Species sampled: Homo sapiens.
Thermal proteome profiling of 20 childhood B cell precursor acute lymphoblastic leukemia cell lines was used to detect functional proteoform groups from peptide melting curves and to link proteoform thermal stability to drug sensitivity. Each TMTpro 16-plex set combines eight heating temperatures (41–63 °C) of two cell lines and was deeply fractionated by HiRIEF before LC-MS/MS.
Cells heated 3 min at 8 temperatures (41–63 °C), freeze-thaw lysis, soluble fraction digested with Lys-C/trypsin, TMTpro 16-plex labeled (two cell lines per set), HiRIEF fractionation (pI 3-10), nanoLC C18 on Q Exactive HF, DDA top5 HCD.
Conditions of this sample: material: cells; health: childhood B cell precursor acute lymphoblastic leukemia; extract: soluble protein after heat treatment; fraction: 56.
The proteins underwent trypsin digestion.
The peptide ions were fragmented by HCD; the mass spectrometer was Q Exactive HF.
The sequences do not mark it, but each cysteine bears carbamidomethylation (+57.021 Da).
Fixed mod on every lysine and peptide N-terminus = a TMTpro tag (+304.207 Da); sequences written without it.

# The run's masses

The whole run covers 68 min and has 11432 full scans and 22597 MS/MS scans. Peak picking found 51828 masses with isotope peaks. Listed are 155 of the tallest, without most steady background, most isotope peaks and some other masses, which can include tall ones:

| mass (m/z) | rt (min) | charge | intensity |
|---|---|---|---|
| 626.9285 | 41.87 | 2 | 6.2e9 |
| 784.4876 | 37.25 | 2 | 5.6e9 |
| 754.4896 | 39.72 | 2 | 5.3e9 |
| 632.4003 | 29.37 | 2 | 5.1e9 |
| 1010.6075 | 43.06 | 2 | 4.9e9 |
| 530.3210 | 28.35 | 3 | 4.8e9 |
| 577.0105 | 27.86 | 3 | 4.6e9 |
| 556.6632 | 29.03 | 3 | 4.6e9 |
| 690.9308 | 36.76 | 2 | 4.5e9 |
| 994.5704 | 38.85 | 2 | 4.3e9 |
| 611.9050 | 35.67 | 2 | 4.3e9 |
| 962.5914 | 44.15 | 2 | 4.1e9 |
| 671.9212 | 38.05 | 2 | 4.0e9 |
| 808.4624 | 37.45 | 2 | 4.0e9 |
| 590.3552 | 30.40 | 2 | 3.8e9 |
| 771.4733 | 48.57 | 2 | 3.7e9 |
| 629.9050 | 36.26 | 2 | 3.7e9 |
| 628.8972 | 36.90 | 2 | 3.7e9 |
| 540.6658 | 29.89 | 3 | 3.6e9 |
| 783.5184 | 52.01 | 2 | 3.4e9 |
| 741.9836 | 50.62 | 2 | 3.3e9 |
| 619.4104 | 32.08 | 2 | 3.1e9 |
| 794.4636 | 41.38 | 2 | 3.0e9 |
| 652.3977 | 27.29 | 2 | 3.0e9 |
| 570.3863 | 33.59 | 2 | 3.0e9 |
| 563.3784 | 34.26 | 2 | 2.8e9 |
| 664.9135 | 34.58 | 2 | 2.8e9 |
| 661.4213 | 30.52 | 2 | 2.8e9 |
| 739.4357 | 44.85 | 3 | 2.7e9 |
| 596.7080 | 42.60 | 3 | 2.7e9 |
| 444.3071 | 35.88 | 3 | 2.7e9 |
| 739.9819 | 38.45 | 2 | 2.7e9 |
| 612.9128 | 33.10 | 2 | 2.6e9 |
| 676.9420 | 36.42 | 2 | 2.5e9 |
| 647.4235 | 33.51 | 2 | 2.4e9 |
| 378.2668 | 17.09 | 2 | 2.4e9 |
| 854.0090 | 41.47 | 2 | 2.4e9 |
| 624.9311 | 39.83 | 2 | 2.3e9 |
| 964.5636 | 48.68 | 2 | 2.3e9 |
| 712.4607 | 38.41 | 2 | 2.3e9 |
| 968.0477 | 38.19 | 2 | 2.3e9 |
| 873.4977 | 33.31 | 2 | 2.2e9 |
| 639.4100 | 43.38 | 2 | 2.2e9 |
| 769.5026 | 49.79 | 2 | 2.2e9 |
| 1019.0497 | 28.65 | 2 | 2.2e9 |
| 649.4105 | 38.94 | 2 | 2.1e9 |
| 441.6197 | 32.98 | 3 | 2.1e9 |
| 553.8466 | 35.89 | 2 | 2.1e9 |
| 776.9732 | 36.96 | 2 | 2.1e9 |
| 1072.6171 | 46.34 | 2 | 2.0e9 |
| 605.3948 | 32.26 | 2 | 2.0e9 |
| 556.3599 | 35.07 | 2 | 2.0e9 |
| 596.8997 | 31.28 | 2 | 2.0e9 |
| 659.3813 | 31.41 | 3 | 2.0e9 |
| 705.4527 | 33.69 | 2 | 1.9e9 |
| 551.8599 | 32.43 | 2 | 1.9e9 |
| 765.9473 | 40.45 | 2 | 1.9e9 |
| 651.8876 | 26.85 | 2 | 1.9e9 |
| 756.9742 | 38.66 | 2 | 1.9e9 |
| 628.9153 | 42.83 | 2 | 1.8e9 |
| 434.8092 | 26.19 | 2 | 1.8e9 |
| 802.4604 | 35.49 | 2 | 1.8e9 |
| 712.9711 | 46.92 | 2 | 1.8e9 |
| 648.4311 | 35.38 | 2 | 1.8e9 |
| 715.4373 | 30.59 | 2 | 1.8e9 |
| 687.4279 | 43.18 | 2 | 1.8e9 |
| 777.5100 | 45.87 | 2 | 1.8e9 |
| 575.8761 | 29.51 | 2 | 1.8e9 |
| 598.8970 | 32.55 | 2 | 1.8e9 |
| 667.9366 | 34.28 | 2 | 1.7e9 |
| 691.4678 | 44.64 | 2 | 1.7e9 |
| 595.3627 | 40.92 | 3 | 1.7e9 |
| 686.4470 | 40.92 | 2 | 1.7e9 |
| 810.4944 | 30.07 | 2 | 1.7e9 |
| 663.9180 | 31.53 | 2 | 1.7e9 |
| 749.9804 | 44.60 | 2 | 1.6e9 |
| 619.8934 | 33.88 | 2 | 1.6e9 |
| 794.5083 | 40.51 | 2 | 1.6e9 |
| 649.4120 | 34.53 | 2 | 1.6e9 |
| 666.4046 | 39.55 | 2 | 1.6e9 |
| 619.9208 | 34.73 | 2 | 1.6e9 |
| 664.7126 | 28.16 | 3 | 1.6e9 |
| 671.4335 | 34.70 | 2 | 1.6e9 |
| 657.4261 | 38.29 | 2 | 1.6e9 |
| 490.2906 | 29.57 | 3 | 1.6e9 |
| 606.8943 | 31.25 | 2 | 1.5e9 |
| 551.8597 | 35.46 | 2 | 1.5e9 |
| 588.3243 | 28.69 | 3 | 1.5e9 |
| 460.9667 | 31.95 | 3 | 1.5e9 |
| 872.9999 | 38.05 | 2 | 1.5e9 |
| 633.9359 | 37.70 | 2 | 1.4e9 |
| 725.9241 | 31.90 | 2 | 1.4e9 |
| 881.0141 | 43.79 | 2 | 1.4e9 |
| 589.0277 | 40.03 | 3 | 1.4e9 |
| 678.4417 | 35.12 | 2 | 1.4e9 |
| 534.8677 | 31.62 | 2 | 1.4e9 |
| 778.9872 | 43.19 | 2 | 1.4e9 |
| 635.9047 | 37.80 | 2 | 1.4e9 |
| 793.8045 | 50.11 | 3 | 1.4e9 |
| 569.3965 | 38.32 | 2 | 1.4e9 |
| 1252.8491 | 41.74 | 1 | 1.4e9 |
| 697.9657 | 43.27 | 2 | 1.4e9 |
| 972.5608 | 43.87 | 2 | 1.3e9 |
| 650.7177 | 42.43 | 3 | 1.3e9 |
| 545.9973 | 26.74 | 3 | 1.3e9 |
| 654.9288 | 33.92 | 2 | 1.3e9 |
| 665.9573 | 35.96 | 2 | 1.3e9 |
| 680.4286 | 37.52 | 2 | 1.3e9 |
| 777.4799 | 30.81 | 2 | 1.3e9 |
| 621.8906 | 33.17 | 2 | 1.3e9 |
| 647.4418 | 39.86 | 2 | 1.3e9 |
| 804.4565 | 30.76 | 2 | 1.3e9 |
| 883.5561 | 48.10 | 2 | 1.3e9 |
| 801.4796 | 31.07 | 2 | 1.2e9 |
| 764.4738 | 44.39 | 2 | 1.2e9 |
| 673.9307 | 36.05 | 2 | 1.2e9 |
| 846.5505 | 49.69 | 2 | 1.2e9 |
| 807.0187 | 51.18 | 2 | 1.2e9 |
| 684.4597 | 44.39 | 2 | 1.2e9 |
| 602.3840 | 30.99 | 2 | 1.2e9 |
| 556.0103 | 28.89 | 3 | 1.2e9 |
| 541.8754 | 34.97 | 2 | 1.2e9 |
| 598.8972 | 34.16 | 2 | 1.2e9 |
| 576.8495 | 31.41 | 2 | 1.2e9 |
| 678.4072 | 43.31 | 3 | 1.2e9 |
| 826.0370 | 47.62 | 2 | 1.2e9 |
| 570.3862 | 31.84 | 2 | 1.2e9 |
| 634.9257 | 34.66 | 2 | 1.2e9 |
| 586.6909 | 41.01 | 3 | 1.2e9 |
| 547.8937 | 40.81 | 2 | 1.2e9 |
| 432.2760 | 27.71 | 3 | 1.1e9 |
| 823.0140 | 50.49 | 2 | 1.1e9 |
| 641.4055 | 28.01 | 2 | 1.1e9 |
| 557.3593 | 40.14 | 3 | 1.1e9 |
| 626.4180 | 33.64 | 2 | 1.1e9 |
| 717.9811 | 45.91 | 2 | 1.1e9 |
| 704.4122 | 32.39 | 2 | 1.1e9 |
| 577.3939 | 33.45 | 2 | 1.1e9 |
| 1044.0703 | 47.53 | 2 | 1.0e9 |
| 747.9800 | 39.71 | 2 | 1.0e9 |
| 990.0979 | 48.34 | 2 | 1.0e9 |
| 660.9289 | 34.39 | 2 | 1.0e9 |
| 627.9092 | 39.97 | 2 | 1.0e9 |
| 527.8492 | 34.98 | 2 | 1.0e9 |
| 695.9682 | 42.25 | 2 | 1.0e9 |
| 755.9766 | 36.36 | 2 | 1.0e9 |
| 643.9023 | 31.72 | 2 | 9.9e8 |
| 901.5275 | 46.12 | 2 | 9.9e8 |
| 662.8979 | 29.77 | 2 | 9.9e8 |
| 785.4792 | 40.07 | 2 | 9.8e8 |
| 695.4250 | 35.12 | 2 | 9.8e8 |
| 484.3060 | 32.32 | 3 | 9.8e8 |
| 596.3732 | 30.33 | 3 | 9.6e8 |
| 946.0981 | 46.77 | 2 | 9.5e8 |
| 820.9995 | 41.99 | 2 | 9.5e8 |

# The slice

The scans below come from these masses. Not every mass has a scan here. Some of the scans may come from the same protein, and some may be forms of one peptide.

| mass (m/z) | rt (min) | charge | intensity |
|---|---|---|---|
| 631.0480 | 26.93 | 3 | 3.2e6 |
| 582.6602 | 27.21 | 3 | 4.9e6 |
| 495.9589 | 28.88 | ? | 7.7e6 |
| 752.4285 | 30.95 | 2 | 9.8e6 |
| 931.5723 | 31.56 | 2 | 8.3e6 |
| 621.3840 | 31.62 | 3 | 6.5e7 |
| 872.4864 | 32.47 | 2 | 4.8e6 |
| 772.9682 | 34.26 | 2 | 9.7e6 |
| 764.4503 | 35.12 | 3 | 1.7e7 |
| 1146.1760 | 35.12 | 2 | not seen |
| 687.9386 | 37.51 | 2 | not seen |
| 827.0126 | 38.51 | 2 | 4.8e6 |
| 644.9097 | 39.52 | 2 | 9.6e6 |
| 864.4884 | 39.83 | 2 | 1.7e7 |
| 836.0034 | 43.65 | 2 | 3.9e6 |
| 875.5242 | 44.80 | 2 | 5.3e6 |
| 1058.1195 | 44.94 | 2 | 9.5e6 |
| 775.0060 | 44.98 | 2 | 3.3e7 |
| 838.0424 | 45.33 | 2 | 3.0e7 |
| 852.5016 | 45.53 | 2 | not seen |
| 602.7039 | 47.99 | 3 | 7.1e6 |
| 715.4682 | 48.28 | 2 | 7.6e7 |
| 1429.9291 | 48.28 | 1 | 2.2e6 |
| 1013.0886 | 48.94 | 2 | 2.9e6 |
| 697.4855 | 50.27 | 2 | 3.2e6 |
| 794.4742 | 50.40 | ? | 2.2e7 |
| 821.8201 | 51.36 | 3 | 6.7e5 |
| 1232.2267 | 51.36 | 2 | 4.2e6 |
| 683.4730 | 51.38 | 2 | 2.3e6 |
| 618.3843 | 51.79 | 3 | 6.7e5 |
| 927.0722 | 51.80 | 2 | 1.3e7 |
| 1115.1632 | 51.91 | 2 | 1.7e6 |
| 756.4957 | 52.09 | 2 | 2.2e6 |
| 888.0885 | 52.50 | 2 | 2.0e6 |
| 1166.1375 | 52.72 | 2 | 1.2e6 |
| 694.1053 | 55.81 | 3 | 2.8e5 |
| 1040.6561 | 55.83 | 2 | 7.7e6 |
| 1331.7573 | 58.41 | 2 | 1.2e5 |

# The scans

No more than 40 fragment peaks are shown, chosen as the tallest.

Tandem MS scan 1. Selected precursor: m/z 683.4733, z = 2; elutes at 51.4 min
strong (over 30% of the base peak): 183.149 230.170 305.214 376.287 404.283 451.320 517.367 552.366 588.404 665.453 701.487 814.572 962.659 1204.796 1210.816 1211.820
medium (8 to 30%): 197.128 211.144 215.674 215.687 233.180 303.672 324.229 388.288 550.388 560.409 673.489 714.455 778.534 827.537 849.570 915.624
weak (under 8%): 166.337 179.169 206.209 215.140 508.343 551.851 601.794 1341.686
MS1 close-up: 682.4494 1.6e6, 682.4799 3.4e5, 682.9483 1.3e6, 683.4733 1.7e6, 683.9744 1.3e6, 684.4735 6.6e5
Ions assigned:
y(1) +K: 451.320
y(2) +T: 552.366
y(3) +L: 665.453
y(4) +L: 778.534
y(5) +A: 849.570
y(6) +L: 962.659
b(1) +V: 404.283
b(2) +L: 517.367
b(3) +A: 588.404
b(4) +L: 701.487
b(5) +L: 814.572
b(6) +T: 915.624
a(1): 376.287
a(3): 560.409
a(4): 673.489
int LT-H2O: 197.128
int LT: 215.140
tag ion: 305.214
Interpretation: VLALLTK (99%)

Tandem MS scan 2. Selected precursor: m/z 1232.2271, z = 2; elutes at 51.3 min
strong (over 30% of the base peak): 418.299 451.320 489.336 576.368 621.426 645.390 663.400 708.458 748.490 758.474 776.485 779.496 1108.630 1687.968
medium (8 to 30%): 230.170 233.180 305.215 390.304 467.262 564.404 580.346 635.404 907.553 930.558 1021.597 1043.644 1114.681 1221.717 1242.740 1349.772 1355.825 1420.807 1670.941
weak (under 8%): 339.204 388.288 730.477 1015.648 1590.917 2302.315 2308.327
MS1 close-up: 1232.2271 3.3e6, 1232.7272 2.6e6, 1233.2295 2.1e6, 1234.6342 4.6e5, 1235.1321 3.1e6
Ions assigned:
y(1) +K: 451.320
y(2) +L: 564.404
y(3) +G: 621.426
y(4) +S: 708.458
y(5) +A: 779.496
y(6) +Q: 907.553
y(7) +N: 1021.597
y(8) +S: 1108.630
y(9) +I: 1221.717
y(10) +Q: 1349.772
y(11) +A: 1420.807
y(13) +GL: 1590.917
y(14) +P: 1687.968
b(1) +L: 418.299
b(2) +A: 489.336
b(3) +S: 576.368
b(4) +S: 663.400
b(5) +L: 776.485
b(7) +PG: 930.558
b(8) +L: 1043.644
b(9) +A: 1114.681
b(10) +Q: 1242.740
b(11) +I: 1355.825
y(14)-NH3: 1670.941
b(4)-H2O: 645.390
b(5)-H2O: 758.474
a(1): 390.304
a(4): 635.404
a(5): 748.490
a(8): 1015.648
int PGLA: 339.204
int PGLAQ: 467.262
int PGLAQI: 580.346
tag ion: 305.215
Interpretation: LASSLPGLAQISNQASGLK (99%)

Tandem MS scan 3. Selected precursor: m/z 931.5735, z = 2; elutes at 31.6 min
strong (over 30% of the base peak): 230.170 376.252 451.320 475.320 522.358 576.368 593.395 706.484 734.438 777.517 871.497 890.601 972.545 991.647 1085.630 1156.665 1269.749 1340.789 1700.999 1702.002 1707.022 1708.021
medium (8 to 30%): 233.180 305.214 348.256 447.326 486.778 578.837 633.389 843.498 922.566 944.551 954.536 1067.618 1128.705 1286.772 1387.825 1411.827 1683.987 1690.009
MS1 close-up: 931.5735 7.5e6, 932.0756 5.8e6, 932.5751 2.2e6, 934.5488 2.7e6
Ions assigned:
y(1) +K: 451.320
y(2) +A: 522.358
y(3) +A: 593.395
y(4) +L: 706.484
y(5) +A: 777.517
y(6) +L: 890.601
y(7) +T: 991.647
y(8) +H: 1128.705
y(10) +GT: 1286.772
y(11) +T: 1387.825
b(1) +A: 376.252
b(2) +V: 475.320
b(3) +T: 576.368
b(4) +G: 633.389
b(5) +T: 734.438
b(6) +H: 871.497
b(7) +T: 972.545
b(7)++: 486.778
b(8) +L: 1085.630
b(9) +A: 1156.665
b(9)++: 578.837
b(10) +L: 1269.749
b(11) +A: 1340.789
b(12) +A: 1411.827
b(7)-H2O: 954.536
b(8)-H2O: 1067.618
a(1): 348.256
a(2): 447.326
a(6): 843.498
a(7): 944.551
p-H2O++: 922.566
tag ion: 305.214
Interpretation: AVTGTHTLALAAK (99%)

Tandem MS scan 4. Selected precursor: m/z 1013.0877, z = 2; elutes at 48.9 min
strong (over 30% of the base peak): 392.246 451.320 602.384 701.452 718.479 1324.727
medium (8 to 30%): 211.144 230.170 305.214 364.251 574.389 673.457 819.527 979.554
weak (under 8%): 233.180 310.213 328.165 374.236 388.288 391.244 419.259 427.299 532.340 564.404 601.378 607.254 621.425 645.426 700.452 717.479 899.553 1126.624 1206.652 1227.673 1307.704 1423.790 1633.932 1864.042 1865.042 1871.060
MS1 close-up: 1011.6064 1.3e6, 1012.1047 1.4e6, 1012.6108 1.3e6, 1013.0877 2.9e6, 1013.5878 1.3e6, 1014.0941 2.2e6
Ions assigned:
y(1) +K: 451.320
y(2) +L: 564.404
y(3) +G: 621.425
y(4) +P: 718.479
y(5) +T: 819.527
y(6) +C: 979.554
y(7) +F: 1126.624
y(8) +T: 1227.673
y(9) +P: 1324.727
y(10) +V: 1423.790
y(12) +PL: 1633.932
b(1) +S: 392.246
b(3) +PL: 602.384
b(4) +V: 701.452
b(6) +PT: 899.553
b(8) +FC: 1206.652
b(9) +T: 1307.704
a(1): 364.251
a(3): 574.389
a(4): 673.457
int PL: 211.144
int PLV: 310.213
int PTFCT: 607.254
tag ion: 305.214
Interpretation: SPLVPTFCTPGLK (99%)

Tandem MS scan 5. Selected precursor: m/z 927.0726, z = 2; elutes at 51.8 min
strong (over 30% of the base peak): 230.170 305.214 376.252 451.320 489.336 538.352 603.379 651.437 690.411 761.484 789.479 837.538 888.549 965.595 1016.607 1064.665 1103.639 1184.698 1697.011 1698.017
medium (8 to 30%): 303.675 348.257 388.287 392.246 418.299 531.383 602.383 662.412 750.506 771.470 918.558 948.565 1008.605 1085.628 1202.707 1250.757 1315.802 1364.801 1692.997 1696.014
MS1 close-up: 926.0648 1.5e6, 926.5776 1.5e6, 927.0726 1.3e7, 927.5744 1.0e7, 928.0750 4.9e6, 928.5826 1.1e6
Ions assigned:
y(1) +K: 451.320
y(2) +S: 538.352
y(3) +L: 651.437
y(4) +V: 750.506
y(5) +S: 837.538
y(6) +Q: 965.595
y(7) +V: 1064.665
y(9) +SV: 1250.757
y(10) +N: 1364.801
b(1) +A: 376.252
b(2) +L: 489.336
b(3) +N: 603.379
b(4) +S: 690.411
b(5) +V: 789.479
b(6) +V: 888.549
b(7) +Q: 1016.607
b(8) +S: 1103.639
b(9) +V: 1202.707
b(10) +L: 1315.802
y(6)-NH3: 948.565
b(5)-H2O: 771.470
b(8)-H2O: 1085.628
b(9)-H2O: 1184.698
a(1): 348.257
a(4): 662.412
a(5): 761.484
p-NH3++: 918.558
tag ion: 305.214
Interpretation: ALNSVVQSVLSK (99%)

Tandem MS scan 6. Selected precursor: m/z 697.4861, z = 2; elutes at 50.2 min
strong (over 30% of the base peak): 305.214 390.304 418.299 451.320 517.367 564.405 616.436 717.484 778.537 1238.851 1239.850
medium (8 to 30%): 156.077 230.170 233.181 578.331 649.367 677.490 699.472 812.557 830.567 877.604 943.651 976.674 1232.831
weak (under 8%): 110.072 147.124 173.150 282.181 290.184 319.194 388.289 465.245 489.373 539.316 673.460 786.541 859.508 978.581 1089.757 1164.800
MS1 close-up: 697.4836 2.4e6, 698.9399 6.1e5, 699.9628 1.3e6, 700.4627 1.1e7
Ions assigned:
y(1) +K: 451.320
y(2) +L: 564.405
y(3) +L: 677.490
y(4) +T: 778.537
y(5) +V: 877.604
y(6) +V: 976.674
b(1) +I: 418.299
b(2) +V: 517.367
b(3) +V: 616.436
b(4) +T: 717.484
b(5) +L: 830.567
b(6) +L: 943.651
b(4)-H2O: 699.472
b(5)-H2O: 812.557
a(1): 390.304
a(2): 489.373
tag ion: 305.214
Interpretation: IVVTLLK (90%); alternatively IVVTILK (10%)

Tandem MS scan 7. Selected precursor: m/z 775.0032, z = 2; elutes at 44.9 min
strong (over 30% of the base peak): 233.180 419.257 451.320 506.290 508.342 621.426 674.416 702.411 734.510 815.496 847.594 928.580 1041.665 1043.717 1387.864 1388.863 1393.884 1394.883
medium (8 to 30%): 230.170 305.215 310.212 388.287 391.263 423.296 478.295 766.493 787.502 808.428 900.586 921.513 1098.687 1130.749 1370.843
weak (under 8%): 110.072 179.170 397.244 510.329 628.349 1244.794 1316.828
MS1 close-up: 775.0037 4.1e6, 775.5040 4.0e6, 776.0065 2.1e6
Ions assigned:
y(1) +K: 451.320
y(2) +G: 508.342
y(3) +L: 621.426
y(4) +L: 734.510
y(5) +L: 847.594
y(7) +PV: 1043.717
y(8) +S: 1130.749
b(1) +N: 419.257
b(2) +S: 506.290
b(4) +PV: 702.411
b(5) +L: 815.496
b(6) +L: 928.580
b(7) +L: 1041.665
b(8) +G: 1098.687
a(1): 391.263
a(2): 478.295
a(4): 674.416
a(5): 787.502
a(6): 900.586
p-NH3++: 766.493
int PVL: 310.212
int SPVL: 397.244
int PVLL: 423.296
tag ion: 305.215
Interpretation: NSPVLLLGK (99%)

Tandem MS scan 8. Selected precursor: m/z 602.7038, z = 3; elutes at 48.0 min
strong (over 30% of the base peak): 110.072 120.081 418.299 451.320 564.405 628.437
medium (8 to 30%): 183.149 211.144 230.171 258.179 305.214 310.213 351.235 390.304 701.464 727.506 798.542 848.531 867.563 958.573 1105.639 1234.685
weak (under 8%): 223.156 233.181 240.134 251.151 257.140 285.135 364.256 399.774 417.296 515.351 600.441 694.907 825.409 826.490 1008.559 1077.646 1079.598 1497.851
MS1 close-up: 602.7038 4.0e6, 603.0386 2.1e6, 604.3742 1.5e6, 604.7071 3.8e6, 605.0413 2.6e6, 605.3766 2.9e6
Ions assigned:
y(1) +K: 451.320
y(2) +L: 564.405
y(3) +H: 701.464
y(3)++: 351.235
y(4) +F: 848.531
y(5) +C: 1008.559
y(6) +A: 1079.598
y(9)++ +PIV: 694.907
b(1) +L: 418.299
b(2) +P: 515.351
b(3) +I: 628.437
b(4) +V: 727.506
b(5) +A: 798.542
b(6) +C: 958.573
b(7) +F: 1105.639
a(1): 390.304
a(3): 600.441
a(7): 1077.646
int PI-CO: 183.149
int PI: 211.144
int HL-CO: 223.156
int HL: 251.151
int FH-CO: 257.140
int FH: 285.135
int PIV: 310.213
immonium H: 110.072
immonium F: 120.081
tag ion: 305.214
Interpretation: LPIVACFHLK (99%)

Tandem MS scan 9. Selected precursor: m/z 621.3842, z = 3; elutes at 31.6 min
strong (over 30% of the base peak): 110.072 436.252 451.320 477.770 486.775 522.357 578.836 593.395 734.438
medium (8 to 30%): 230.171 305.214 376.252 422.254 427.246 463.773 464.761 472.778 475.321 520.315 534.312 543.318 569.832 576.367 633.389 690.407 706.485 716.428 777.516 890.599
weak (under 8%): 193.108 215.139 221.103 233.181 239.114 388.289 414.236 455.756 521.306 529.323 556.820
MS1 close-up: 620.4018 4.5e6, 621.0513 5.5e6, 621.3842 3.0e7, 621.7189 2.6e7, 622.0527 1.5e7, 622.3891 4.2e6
The same neutral mass as scan 3, at another charge and at about the same time. Shared peaks include scan 3's b(7)++, b(9)++, y(1), y(2), y(3), y(4), y(5) and y(6).
Ions assigned:
y(1) +K: 451.320
y(2) +A: 522.357
y(3) +A: 593.395
y(4) +L: 706.485
y(5) +A: 777.516
y(6) +L: 890.599
b(1) +A: 376.252
b(2) +V: 475.321
b(3) +T: 576.367
b(4) +G: 633.389
b(5) +T: 734.438
b(6)++ +H: 436.252
b(7)++ +T: 486.775
b(8)++ +L: 543.318
b(9)++ +A: 578.836
b(5)-H2O: 716.428
b(6)-H2O++: 427.246
b(7)-H2O++: 477.770
b(8)-H2O++: 534.312
b(9)-H2O++: 569.832
int TL: 215.139
int TH-H2O: 221.103
int TH: 239.114
immonium H: 110.072
tag ion: 305.214
Interpretation: AVTGTHTLALAAK (99%)

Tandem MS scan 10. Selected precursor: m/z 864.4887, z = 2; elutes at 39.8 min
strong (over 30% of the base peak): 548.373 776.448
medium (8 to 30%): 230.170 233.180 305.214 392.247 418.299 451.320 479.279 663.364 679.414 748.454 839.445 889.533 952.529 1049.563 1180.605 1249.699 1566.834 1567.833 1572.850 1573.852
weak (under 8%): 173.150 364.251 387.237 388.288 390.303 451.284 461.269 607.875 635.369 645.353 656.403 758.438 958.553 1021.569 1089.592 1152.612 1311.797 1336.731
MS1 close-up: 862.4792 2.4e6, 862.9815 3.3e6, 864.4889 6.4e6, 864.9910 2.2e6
Ions assigned:
y(1) +K: 451.320
y(2) +P: 548.373
y(3) +M: 679.414
y(4) +C: 839.445
y(5) +I: 952.529
y(8) +PSI: 1249.699
y(9) +S: 1336.731
b(1) +S: 392.247
b(2) +S: 479.279
b(4) +PS: 663.364
b(5) +I: 776.448
b(6) +I: 889.533
b(7) +C: 1049.563
b(8) +M: 1180.605
b(2)-H2O: 461.269
b(4)-H2O: 645.353
b(5)-H2O: 758.438
a(1): 364.251
a(2): 451.284
a(4): 635.369
a(5): 748.454
a(7): 1021.569
a(8): 1152.612
tag ion: 305.214
Interpretation: SSPSIICMPK (99%)

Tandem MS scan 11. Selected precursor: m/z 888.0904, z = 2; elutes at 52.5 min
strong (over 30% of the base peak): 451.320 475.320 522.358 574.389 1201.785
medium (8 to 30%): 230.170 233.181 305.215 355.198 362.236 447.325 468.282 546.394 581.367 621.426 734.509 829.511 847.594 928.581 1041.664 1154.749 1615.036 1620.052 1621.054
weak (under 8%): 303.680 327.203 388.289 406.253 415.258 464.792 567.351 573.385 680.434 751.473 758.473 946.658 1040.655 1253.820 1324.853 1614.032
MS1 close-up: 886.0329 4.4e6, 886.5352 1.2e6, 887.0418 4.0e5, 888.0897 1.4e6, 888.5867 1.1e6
Ions assigned:
y(1) +K: 451.320
y(2) +A: 522.358
y(3) +V: 621.426
y(4) +I: 734.509
y(5) +L: 847.594
y(6) +V: 946.658
y(9) +PSA: 1201.785
b(1) +G: 362.236
b(2) +L: 475.320
b(3) +V: 574.389
b(5) +PS: 758.473
b(6) +A: 829.511
b(7) +V: 928.581
b(8) +L: 1041.664
b(9) +I: 1154.749
b(10) +V: 1253.820
b(11) +A: 1324.853
a(2): 447.325
a(3): 546.394
int VPSA: 355.198
int PSAVL: 468.282
int PSAVLI: 581.367
tag ion: 305.215
Interpretation: GLVPSAVLIVAK (99%)

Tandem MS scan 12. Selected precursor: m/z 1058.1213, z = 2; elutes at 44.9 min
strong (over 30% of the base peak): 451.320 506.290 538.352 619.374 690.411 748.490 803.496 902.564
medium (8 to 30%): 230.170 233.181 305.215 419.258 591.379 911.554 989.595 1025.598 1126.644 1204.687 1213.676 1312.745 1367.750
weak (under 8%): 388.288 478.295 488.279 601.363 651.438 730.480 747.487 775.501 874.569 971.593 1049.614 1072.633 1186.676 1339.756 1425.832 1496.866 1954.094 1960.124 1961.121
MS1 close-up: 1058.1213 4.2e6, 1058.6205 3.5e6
Ions assigned:
y(1) +K: 451.320
y(2) +S: 538.352
y(3) +L: 651.438
y(4) +P: 748.490
y(5) +Y: 911.554
y(6) +N: 1025.598
y(7) +T: 1126.644
y(8) +S: 1213.676
y(9) +V: 1312.745
y(10) +L: 1425.832
y(11) +A: 1496.866
b(1) +N: 419.258
b(2) +S: 506.290
b(3) +I: 619.374
b(4) +A: 690.411
b(5) +L: 803.496
b(6) +V: 902.564
b(7) +S: 989.595
b(9) +TN: 1204.687
b(10) +Y: 1367.750
y(4)-H2O: 730.480
b(2)-H2O: 488.279
b(3)-H2O: 601.363
b(7)-H2O: 971.593
b(8)-H2O: 1072.633
b(9)-H2O: 1186.676
a(2): 478.295
a(3): 591.379
a(5): 775.501
a(6): 874.569
a(10): 1339.756
p-NH3++: 1049.614
tag ion: 305.215
Interpretation: NSIALVSTNYPLSK (99%)

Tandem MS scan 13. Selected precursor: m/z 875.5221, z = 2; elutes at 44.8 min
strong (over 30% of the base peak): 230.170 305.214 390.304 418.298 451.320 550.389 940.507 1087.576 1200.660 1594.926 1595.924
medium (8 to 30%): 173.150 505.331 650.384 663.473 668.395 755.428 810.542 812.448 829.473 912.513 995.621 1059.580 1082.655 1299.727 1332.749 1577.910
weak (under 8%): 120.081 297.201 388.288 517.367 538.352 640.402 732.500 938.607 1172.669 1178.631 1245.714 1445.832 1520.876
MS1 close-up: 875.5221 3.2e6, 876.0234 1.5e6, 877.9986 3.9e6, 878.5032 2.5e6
Ions assigned:
y(1) +K: 451.320
y(2) +V: 550.389
y(3) +L: 663.473
y(4) +F: 810.542
y(5) +Q: 938.607
y(6) +G: 995.621
y(7) +S: 1082.655
y(8) +Y: 1245.714
y(9) +S: 1332.749
b(1) +I: 418.298
b(2) +S: 505.331
b(3) +Y: 668.395
b(4) +S: 755.428
b(5) +G: 812.448
b(6) +Q: 940.507
b(7) +F: 1087.576
b(8) +L: 1200.660
b(9) +V: 1299.727
b(3)-H2O: 650.384
a(1): 390.304
a(3): 640.402
a(6): 912.513
a(7): 1059.580
a(8): 1172.669
immonium F: 120.081
tag ion: 305.214
Interpretation: ISYSGQFLVK (99%)

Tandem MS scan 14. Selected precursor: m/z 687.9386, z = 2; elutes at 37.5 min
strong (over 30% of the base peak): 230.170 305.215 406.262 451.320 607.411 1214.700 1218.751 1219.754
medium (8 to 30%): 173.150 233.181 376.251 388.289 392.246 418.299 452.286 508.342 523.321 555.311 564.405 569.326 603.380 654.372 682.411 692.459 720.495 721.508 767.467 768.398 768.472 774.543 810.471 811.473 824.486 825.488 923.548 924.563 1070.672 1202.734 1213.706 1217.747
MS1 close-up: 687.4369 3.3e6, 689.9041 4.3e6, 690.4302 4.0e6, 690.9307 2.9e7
Ions assigned:
y(1) +K: 451.320
y(3) +GV: 607.411
y(4) +L: 720.495
b(1) +S: 392.246
b(2) +Y: 555.311
b(4) +VL: 767.467
b(5) +G: 824.486
b(6) +V: 923.548
tag ion: 305.215
b(4) 13C: 768.472
b(5) 13C: 825.488
Interpretation: SYVLGVK with an M+1 precursor (99%)

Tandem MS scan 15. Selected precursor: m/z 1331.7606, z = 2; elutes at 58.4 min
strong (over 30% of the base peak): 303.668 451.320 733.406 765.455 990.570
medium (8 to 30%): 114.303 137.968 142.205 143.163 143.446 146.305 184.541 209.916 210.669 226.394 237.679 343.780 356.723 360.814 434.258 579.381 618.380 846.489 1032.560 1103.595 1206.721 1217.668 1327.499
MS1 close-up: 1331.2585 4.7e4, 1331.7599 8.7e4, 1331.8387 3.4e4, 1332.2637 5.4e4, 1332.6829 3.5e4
Ions assigned:
y(1) +K: 451.320
y(2) +Q: 579.381
y(3) +W: 765.455
y(5) +PQ: 990.570
b(1) +E: 434.258
b(3) +IA: 618.380
b(4) +D: 733.406
b(5) +L: 846.489
b(7) +GE: 1032.560
b(8) +A: 1103.595
Interpretation: EIADLGEALATAVIPQWQK with an M+1 precursor (99%)

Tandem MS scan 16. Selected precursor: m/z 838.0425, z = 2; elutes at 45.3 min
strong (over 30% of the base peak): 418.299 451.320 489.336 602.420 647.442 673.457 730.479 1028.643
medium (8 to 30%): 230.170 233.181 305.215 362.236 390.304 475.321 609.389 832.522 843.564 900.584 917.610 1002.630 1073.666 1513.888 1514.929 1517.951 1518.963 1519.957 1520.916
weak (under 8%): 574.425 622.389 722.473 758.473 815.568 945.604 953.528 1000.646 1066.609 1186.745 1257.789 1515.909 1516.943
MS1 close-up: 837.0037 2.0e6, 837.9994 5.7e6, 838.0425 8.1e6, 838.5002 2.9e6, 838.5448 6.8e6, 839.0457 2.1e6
Ions assigned:
y(1) +K: 451.320
y(3) +PV: 647.442
y(5) +GQ: 832.522
y(6) +I: 945.604
y(7) +G: 1002.630
y(8) +A: 1073.666
y(9) +L: 1186.745
y(10) +A: 1257.789
b(1) +L: 418.299
b(2) +A: 489.336
b(3) +L: 602.420
b(4) +A: 673.457
b(5) +G: 730.479
b(6) +I: 843.564
b(7) +G: 900.584
b(8) +Q: 1028.643
y(4)-NH3: 758.473
a(1): 390.304
a(3): 574.425
a(6): 815.568
a(8): 1000.646
tag ion: 305.215
Interpretation: LALAGIGQPVK (99%)

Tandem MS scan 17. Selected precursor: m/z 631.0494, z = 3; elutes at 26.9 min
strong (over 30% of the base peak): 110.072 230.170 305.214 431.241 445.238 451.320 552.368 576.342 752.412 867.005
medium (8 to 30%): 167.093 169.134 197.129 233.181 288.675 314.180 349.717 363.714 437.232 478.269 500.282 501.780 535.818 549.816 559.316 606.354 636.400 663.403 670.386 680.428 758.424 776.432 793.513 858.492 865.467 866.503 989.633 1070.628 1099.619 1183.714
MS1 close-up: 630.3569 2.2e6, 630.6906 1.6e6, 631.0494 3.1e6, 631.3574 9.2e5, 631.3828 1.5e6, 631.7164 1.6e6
Ions assigned:
y(1) +K: 451.320
y(2) +T: 552.368
y(3) +Q: 680.428
y(4) +L: 793.513
y(6) +PV: 989.633
b(2) +RD: 576.342
b(2)++: 288.675
b(6)++: 500.282
b(7)++ +V: 549.816
b(8)++ +L: 606.354
b(9)++ +Q: 670.386
y(3)-NH3: 663.403
b(2)-NH3: 559.316
tag ion: 305.214
Interpretation: RDPQTPVLQTK (99%)

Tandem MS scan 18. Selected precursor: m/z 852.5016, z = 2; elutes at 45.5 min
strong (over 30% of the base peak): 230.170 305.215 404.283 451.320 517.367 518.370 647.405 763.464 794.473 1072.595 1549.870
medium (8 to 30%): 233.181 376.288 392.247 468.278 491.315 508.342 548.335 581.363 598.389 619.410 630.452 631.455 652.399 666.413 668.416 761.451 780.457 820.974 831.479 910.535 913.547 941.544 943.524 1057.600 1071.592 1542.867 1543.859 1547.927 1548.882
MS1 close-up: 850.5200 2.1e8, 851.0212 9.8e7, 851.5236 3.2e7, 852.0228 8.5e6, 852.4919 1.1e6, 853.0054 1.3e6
Ions assigned:
y(1) +K: 451.320
y(2) +G: 508.342
y(4) +GT: 666.413
y(5) +P: 763.464
y(6) +F: 910.535
y(7) +F: 1057.600
b(1) +S: 392.247
b(2) +V: 491.315
b(3) +G: 548.335
b(4) +V: 647.405
b(5) +F: 794.473
b(6) +F: 941.544
a(4): 619.410
a(6): 913.547
tag ion: 305.215
Interpretation: SVGVFFPGTGK (99%)

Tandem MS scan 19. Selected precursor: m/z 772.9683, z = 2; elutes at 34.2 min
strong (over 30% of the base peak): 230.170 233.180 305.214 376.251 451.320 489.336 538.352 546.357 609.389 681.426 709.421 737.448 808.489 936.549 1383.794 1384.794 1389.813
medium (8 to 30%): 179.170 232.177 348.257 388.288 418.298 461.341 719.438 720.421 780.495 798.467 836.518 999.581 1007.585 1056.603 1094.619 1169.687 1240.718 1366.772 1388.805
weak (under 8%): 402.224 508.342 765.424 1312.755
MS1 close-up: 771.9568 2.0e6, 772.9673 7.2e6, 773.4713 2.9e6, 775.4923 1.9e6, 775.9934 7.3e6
Ions assigned:
y(1) +K: 451.320
y(2) +S: 538.352
y(3) +A: 609.389
y(4) +Q: 737.448
y(5) +V: 836.518
y(6) +Y: 999.581
y(7) +G: 1056.603
y(8) +L: 1169.687
b(1) +A: 376.251
b(2) +L: 489.336
b(3) +G: 546.357
b(4) +Y: 709.421
b(5) +V: 808.489
b(6) +Q: 936.549
b(7) +A: 1007.585
b(8) +S: 1094.619
y(4)-H2O: 719.438
y(4)-NH3: 720.421
a(1): 348.257
a(2): 461.341
a(4): 681.426
a(5): 780.495
tag ion: 305.214
Interpretation: ALGYVQASK (99%)

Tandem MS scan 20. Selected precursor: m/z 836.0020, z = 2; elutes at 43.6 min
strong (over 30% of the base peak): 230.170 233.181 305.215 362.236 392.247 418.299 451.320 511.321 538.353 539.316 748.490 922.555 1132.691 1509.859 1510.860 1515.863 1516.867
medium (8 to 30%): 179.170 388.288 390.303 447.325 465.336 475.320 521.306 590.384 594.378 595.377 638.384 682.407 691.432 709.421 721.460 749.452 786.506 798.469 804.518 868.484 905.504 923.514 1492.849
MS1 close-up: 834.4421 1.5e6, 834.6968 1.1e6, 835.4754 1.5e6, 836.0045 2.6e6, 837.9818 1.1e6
Ions assigned:
y(1) +K: 451.320
y(2) +S: 538.353
y(4) +PI: 748.490
y(6) +SS: 922.555
y(8) +PL: 1132.691
b(1) +S: 392.247
b(2) +F: 539.316
b(4) +PL: 749.452
b(6) +SS: 923.514
b(2)-H2O: 521.306
b(6)-H2O: 905.504
a(2): 511.321
a(4): 721.460
tag ion: 305.215
Interpretation: SFPLSSPISK (99%)
Probably mixed in: ITATIWSSGK, 2+, precursor 836.50. Ions: b(3) 590.384, y(3) 595.377, y(4) 682.407, b(4) 691.432, b(5) 804.518, y(5) 868.484

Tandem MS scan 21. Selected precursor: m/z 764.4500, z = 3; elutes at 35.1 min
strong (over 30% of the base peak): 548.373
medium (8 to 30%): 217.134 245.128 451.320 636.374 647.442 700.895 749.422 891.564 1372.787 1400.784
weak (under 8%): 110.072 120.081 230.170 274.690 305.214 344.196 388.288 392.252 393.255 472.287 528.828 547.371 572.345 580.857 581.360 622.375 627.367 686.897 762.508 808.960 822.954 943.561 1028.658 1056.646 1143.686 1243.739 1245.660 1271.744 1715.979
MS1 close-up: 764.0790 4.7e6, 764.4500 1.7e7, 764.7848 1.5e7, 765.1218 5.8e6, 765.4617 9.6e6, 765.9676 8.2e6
Ions assigned:
y(1) +K: 451.320
y(2) +P: 548.373
y(2)++: 274.690
y(3) +V: 647.442
y(5) +PF: 891.564
b(6): 943.561
b(6)++: 472.287
b(7) +I: 1056.646
b(7)++: 528.828
b(8) +S: 1143.686
b(8)++: 572.345
b(9) +Q: 1271.744
b(9)++: 636.374
b(10) +E: 1400.784
b(10)++: 700.895
b(11)++ +P: 749.422
b(12)++ +F: 822.954
b(9)-H2O++: 627.367
a(7): 1028.658
a(9): 1243.739
a(10): 1372.787
int PF-CO: 217.134
int PF: 245.128
int PFV: 344.196
immonium F: 120.081
tag ion: 305.214
Interpretation: ARPNTVISQEPFVPK (99%)

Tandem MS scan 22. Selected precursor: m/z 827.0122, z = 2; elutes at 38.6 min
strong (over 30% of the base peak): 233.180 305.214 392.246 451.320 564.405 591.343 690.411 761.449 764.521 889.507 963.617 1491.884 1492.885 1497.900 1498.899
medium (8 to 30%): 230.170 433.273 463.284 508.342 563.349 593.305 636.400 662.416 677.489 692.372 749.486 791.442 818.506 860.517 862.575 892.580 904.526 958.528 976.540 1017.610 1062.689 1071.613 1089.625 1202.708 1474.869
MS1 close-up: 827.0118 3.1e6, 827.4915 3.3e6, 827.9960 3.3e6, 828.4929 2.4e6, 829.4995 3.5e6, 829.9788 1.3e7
Ions assigned:
y(1) +K: 451.320
y(2) +L: 564.405
y(3) +L: 677.489
y(4) +S: 764.521
y(5) +Q: 892.580
y(6) +A: 963.617
y(7) +V: 1062.689
b(1) +S: 392.246
b(2) +A: 463.284
b(3) +Q: 591.343
b(4) +V: 690.411
b(5) +A: 761.449
b(6) +Q: 889.507
b(7) +S: 976.540
b(8) +L: 1089.625
b(9) +L: 1202.708
b(7)-H2O: 958.528
b(8)-H2O: 1071.613
a(3): 563.349
a(4): 662.416
p-NH3++: 818.506
tag ion: 305.214
Interpretation: SAQVAQSLLK (99%)

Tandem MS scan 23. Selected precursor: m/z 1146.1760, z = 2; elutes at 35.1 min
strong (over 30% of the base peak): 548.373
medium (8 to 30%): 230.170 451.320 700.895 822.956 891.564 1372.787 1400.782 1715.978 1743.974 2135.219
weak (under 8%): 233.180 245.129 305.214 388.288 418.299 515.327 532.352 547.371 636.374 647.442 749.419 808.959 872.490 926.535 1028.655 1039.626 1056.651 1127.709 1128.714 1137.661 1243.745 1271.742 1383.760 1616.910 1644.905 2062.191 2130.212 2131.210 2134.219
Same neutral mass as scan 21, at another charge and at about the same time. Shared peaks include scan 21's b(10), b(10)++, b(11)++, b(12)++, y(1), y(2), y(3) and y(5).
Ions assigned:
y(1) +K: 451.320
y(2) +P: 548.373
y(3) +V: 647.442
y(5) +PF: 891.564
b(2) +AR: 532.352
b(7): 1056.651
b(9) +SQ: 1271.742
b(9)++: 636.374
b(10) +E: 1400.782
b(10)++: 700.895
b(11)++ +P: 749.419
b(12) +F: 1644.905
b(12)++: 822.956
b(13) +V: 1743.974
b(13)++: 872.490
b(2)-NH3: 515.327
b(6)-NH3: 926.535
b(7)-NH3: 1039.626
b(10)-NH3: 1383.760
a(7): 1028.655
a(9): 1243.745
a(10): 1372.787
a(12): 1616.910
a(13): 1715.978
p-NH3++: 1137.661
int PF: 245.129
tag ion: 305.214
Interpretation: ARPNTVISQEPFVPK (99%)

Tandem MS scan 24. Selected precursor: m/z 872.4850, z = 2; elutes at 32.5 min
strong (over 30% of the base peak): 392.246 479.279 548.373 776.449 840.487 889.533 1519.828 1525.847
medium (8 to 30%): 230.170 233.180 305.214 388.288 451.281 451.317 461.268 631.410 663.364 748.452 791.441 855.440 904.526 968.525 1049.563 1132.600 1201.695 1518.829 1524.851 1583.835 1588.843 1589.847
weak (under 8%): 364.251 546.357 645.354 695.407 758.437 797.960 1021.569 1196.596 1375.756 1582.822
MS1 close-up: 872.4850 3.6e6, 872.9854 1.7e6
Relative to scan 10, this peptide measures about 15.99 Da heavier. Shared peaks include scan 10's b(1), b(2), b(4), b(5), b(6), b(7), y(1) and y(2). Moved by the same mass: that scan's b(8) to 1196.596, y(3) to 695.407, y(4) to 855.440, y(5) to 968.525.
Ions assigned:
y(1) +K: 451.317
y(2) +P: 548.373
y(3) +M(ox): 695.407
y(4) +C: 855.440
y(5) +I: 968.525
b(1) +S: 392.246
b(2) +S: 479.279
b(4) +PS: 663.364
b(5) +I: 776.449
b(6) +I: 889.533
b(7) +C: 1049.563
b(8) +M(ox): 1196.596
y(3)-CH4SO: 631.410
y(4)-CH4SO: 791.441
y(5)-CH4SO: 904.526
y(8)-CH4SO: 1201.695
b(2)-H2O: 461.268
b(4)-H2O: 645.354
b(5)-H2O: 758.437
b(8)-CH4SO: 1132.600
a(1): 364.251
a(2): 451.281
a(5): 748.452
a(7): 1021.569
p-CH4SO++: 840.487
tag ion: 305.214
Interpretation: SSPSIICM(ox)PK (99%)

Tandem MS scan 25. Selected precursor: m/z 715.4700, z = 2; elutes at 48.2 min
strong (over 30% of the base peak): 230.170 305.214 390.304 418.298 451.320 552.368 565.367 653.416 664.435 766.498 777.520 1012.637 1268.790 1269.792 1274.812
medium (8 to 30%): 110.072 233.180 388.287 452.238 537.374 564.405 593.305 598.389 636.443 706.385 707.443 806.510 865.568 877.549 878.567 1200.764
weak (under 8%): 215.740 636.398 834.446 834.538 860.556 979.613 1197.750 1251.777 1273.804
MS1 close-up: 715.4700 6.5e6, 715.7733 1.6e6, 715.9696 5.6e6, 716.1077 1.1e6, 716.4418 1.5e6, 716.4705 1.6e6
Ions assigned:
y(1) +K: 451.320
y(2) +T: 552.368
y(3) +T: 653.416
y(4) +L: 766.498
y(5) +V: 865.568
y(6) +F: 1012.637
b(1) +L: 418.298
b(2) +F: 565.367
b(3) +V: 664.435
b(4) +L: 777.520
b(5) +T: 878.567
b(6) +T: 979.613
b(5)-H2O: 860.556
a(1): 390.304
a(2): 537.374
a(3): 636.443
tag ion: 305.214
Interpretation: LFVLTTK (99%)

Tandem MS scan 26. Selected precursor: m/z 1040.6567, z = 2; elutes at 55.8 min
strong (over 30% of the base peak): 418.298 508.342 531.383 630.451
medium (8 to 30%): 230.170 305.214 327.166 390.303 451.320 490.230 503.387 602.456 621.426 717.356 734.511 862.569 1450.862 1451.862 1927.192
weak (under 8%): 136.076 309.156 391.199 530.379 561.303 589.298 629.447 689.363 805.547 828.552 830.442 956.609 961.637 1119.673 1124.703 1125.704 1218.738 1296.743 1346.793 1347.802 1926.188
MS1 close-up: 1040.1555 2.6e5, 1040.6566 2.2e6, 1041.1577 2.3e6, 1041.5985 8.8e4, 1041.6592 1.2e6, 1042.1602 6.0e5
Ions assigned:
y(1) +K: 451.320
y(2) +G: 508.342
y(3) +I: 621.426
y(4) +I: 734.511
y(5) +A: 805.547
y(6) +G: 862.569
y(7) +V: 961.637
y(8) +Y: 1124.703
y(11) +PTQ: 1450.862
b(1) +L: 418.298
b(2) +L: 531.383
b(3) +V: 630.451
b(5) +PT: 828.552
b(6) +Q: 956.609
b(7) +Y: 1119.673
b(8) +V: 1218.738
b(10) +GA: 1346.793
a(1): 390.303
a(2): 503.387
a(3): 602.456
int PTQ-H2O: 309.156
int PTQ: 327.166
int QYV: 391.199
int PTQY: 490.230
int PTQYV: 589.298
immonium Y: 136.076
tag ion: 305.214
y(8) 13C: 1125.704
b(10) 13C: 1347.802
y(11) 13C: 1451.862
Interpretation: LLVPTQYVGAIIGK (99%)

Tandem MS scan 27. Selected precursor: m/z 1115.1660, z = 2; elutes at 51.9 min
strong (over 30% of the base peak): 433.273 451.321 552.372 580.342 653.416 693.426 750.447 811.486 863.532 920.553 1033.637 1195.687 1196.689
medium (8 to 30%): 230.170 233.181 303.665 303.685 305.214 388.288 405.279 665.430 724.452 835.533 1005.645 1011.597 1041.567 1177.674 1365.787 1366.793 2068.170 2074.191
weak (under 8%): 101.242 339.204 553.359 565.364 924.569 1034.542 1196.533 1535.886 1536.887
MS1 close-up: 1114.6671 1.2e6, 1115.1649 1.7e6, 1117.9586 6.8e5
Ions assigned:
y(1) +K: 451.321
y(2) +T: 552.372
y(3) +T: 653.416
y(4) +A: 724.452
y(5) +S: 811.486
y(6) +L: 924.569
y(7) +S: 1011.597
y(9) +PS: 1195.687
y(11) +GI: 1365.787
y(13) +GL: 1535.886
b(1) +Q: 433.273
b(2) +F: 580.342
b(3) +L: 693.426
b(4) +G: 750.447
b(5) +L: 863.532
b(6) +G: 920.553
b(7) +I: 1033.637
y(9)-H2O: 1177.674
a(1): 405.279
a(3): 665.430
a(5): 835.533
a(7): 1005.645
tag ion: 305.214
y(9) 13C: 1196.689
y(11) 13C: 1366.793
y(13) 13C: 1536.887
Interpretation: QFLGLGIPSSLSATTK with an M+1 precursor (99%)

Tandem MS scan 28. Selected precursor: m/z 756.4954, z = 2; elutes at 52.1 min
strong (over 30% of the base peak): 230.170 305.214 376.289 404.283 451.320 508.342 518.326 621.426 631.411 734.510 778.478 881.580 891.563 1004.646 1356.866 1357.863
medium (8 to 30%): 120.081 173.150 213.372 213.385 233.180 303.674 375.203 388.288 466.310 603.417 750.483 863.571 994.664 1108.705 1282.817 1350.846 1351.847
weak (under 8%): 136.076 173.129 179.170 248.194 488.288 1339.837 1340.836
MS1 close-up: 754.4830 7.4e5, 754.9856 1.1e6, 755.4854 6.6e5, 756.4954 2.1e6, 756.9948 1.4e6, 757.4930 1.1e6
Ions assigned:
y(1) +K: 451.320
y(2) +G: 508.342
y(3) +L: 621.426
y(4) +I: 734.510
y(5) +F: 881.580
y(6) +L: 994.664
y(7) +N: 1108.705
b(1) +V: 404.283
b(2) +N: 518.326
b(3) +L: 631.411
b(4) +F: 778.478
b(5) +I: 891.563
b(6) +L: 1004.646
a(1): 376.289
a(3): 603.417
a(4): 750.483
a(5): 863.571
int NLF: 375.203
int NLFI: 488.288
immonium F: 120.081
tag ion: 305.214
Interpretation: VNLFILGK (99%)

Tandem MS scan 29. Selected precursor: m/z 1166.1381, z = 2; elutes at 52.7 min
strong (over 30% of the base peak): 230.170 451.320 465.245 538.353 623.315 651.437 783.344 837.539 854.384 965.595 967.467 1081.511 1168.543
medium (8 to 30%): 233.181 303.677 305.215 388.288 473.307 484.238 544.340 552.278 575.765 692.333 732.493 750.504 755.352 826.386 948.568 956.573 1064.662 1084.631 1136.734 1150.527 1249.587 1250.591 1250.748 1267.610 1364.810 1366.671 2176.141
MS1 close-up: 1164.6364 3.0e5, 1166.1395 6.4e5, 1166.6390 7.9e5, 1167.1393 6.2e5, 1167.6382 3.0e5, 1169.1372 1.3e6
Against scan 5, the neutral mass is about 478.13 Da heavier. The peaks in common include scan 5's y(1), y(2), y(3), y(4), y(5), y(6), y(7) and y(10). Moved by the same mass: scan 5's b(1) to 854.384 (b(5) here), b(2) to 967.467 (b(6) here), b(3) to 1081.511 (b(7) here), b(4) to 1168.543 (b(8) here), b(5) to 1267.610 (b(9) here).
Ions assigned:
y(1) +K: 451.320
y(2) +S: 538.353
y(3) +L: 651.437
y(4) +V: 750.504
y(5) +S: 837.539
y(6) +Q: 965.595
y(7) +V: 1064.662
y(10) +NSV: 1364.810
b(1) +C: 465.245
b(2) +S: 552.278
b(3) +A: 623.315
b(4) +C: 783.344
b(5) +A: 854.384
b(6) +L: 967.467
b(7) +N: 1081.511
b(8) +S: 1168.543
b(9) +V: 1267.610
b(10) +V: 1366.671
y(4)-H2O: 732.493
y(6)-NH3: 948.568
b(8)-H2O: 1150.527
b(9)-NH3: 1250.591
a(4): 755.352
a(5): 826.386
tag ion: 305.215
Interpretation: CSACALNSVVQSVLSK (99%)

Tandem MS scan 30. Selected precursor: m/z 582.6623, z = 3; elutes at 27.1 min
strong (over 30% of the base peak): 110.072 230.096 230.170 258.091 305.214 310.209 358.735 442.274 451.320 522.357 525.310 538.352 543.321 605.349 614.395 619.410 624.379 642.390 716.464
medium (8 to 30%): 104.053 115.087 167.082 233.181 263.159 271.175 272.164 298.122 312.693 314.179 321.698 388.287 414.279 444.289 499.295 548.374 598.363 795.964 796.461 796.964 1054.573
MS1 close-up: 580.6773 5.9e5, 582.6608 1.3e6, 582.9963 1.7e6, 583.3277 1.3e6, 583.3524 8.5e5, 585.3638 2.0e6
Ions assigned:
y(1) +K: 451.320
y(2) +A: 522.357
y(3) +P: 619.410
y(3)++: 310.209
y(4) +P: 716.464
y(4)++: 358.735
b(1) +H: 442.274
b(2) +T: 543.321
b(2)++: 272.164
b(3) +V: 642.390
b(3)++: 321.698
b(2)-H2O: 525.310
b(2)-H2O++: 263.159
b(3)-H2O: 624.379
b(3)-H2O++: 312.693
a(1): 414.279
a(3): 614.395
int PC-CO: 230.096
int PC: 258.091
immonium M: 104.053
immonium H: 110.072
tag ion: 305.214
Interpretation: HTVPCMPPAK (99%)

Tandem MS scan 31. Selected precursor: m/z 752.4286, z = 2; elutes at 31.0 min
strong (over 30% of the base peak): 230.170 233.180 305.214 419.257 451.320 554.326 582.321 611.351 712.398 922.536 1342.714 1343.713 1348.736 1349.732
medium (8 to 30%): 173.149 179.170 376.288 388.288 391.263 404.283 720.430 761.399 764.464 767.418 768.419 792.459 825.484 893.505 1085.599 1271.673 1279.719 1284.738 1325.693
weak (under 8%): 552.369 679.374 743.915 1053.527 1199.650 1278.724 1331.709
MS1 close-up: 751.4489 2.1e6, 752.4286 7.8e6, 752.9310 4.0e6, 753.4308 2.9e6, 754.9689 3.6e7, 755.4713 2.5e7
Ions assigned:
y(1) +K: 451.320
y(2) +C: 611.351
y(3) +T: 712.398
y(4) +L: 825.484
y(5) +P: 922.536
y(6) +Y: 1085.599
b(1) +N: 419.257
b(2) +Y: 582.321
b(3) +P: 679.374
b(4) +L: 792.459
b(5) +T: 893.505
b(6) +C: 1053.527
a(1): 391.263
a(2): 554.326
a(4): 764.464
p-NH3++: 743.915
tag ion: 305.214
Interpretation: NYPLTCK (99%)

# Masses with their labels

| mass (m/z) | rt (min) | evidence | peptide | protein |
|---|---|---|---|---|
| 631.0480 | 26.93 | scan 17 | RDPQTPVLQTK | TPX2 |
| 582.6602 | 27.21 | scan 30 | HTVPCMPPAK | TPX2 |
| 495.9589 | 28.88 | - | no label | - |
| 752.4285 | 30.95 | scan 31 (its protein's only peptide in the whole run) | NYPLTCK | FCHSD2 (rests on one peptide) |
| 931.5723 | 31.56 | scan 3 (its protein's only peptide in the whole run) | AVTGTHTLALAAK | EIF2B2 (rests on one peptide) |
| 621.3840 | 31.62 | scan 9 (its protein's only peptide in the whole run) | AVTGTHTLALAAK | EIF2B2 (rests on one peptide) |
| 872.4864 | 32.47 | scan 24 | SSPSIICM(ox)PK | CNOT2 |
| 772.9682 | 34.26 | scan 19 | ALGYVQASK | NUDCD1 |
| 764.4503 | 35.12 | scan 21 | ARPNTVISQEPFVPK | TPX2 |
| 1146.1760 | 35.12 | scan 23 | ARPNTVISQEPFVPK | TPX2 |
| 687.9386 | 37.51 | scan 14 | SYVLGVK with an M+1 precursor | ZNF618 |
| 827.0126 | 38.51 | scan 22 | SAQVAQSLLK | MDN1 |
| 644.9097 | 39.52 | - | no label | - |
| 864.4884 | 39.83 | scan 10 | SSPSIICMPK | CNOT2 |
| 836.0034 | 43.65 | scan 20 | SFPLSSPISK | MDN1 |
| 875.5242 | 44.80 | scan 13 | ISYSGQFLVK | IGF2BP1 |
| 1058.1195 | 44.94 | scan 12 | NSIALVSTNYPLSK | SKA3 |
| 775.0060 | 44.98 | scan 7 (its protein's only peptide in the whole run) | NSPVLLLGK | ATG4C (rests on one peptide) |
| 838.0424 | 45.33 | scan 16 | LALAGIGQPVK | TPX2 |
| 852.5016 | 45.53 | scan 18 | SVGVFFPGTGK | HSPA13 |
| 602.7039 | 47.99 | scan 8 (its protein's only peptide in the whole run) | LPIVACFHLK | USP22 (or a close relative) (rests on one peptide) |
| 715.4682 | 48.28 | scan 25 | LFVLTTK | NUDCD1 |
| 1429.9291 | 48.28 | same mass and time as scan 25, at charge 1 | LFVLTTK | NUDCD1 |
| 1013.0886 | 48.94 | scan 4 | SPLVPTFCTPGLK | SKA3 |
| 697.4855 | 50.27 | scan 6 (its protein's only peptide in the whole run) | IVVTLLK | WDFY4 (or a close relative) (rests on one peptide) |
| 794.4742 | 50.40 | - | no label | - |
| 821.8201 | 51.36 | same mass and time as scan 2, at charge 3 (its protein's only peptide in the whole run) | LASSLPGLAQISNQASGLK | KANSL3 (rests on one peptide) |
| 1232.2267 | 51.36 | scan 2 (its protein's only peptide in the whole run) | LASSLPGLAQISNQASGLK | KANSL3 (rests on one peptide) |
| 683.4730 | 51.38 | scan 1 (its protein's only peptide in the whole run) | VLALLTK | NBEAL2 (rests on one peptide) |
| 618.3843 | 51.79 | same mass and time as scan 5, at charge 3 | ALNSVVQSVLSK | ZNF618 |
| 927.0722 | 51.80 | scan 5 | ALNSVVQSVLSK | ZNF618 |
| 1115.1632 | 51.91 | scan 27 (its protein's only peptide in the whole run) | QFLGLGIPSSLSATTK with an M+1 precursor | WDFY4 (rests on one peptide) |
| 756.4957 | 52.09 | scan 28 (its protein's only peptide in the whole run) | VNLFILGK | ARHGAP5 (rests on one peptide) |
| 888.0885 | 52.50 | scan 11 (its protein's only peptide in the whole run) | GLVPSAVLIVAK | UBXN1 (rests on one peptide) |
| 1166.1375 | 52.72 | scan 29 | CSACALNSVVQSVLSK | ZNF618 |
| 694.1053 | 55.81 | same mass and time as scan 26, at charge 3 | LLVPTQYVGAIIGK | IGF2BP1 |
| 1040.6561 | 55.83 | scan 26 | LLVPTQYVGAIIGK | IGF2BP1 |
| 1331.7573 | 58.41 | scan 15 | EIADLGEALATAVIPQWQK with an M+1 precursor | AARS1 |

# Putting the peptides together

- Scans 4 and 12: 2 peptides of Spindle and kinetochore-associated protein 3 (SKA3, Q8IX90). These scans cover residues 283-295 and 301-314 of its 412 residues.
- Scans 5, 14 and 29: 3 peptides of Zinc finger protein 618 (ZNF618, Q5T7W0). These scans cover residues 578-584 and 635-650 of its 954 residues.
- Scans 6 and 27: 2 peptides of WD repeat- and FYVE domain-containing protein 4 (WDFY4, Q6ZS81). These scans cover residues 550-556 and 924-939 of its 3184 residues. 1 of the peptides could also come from a close relative.
- Scans 13 and 26: 2 peptides of Insulin-like growth factor 2 mRNA-binding protein 1 (IGF2BP1, Q9NZI8). These scans cover residues 27-36 and 200-213 of its 577 residues.
- Scans 16, 17, 21, 23 and 30: 4 peptides of Targeting protein for Xklp2 (TPX2, Q9ULW0). These scans cover residues 194-203, 238-248, 365-375 and 627-641 of its 747 residues.
- Scans 19 and 25: 2 peptides of NudC domain-containing protein 1 (NUDCD1, Q96RS6). These scans cover residues 485-493 and 566-572 of its 583 residues.
- Scans 20 and 22: 2 peptides of Midasin (MDN1, Q9NU22). These scans cover residues 3361-3370 and 3763-3772 of its 5596 residues.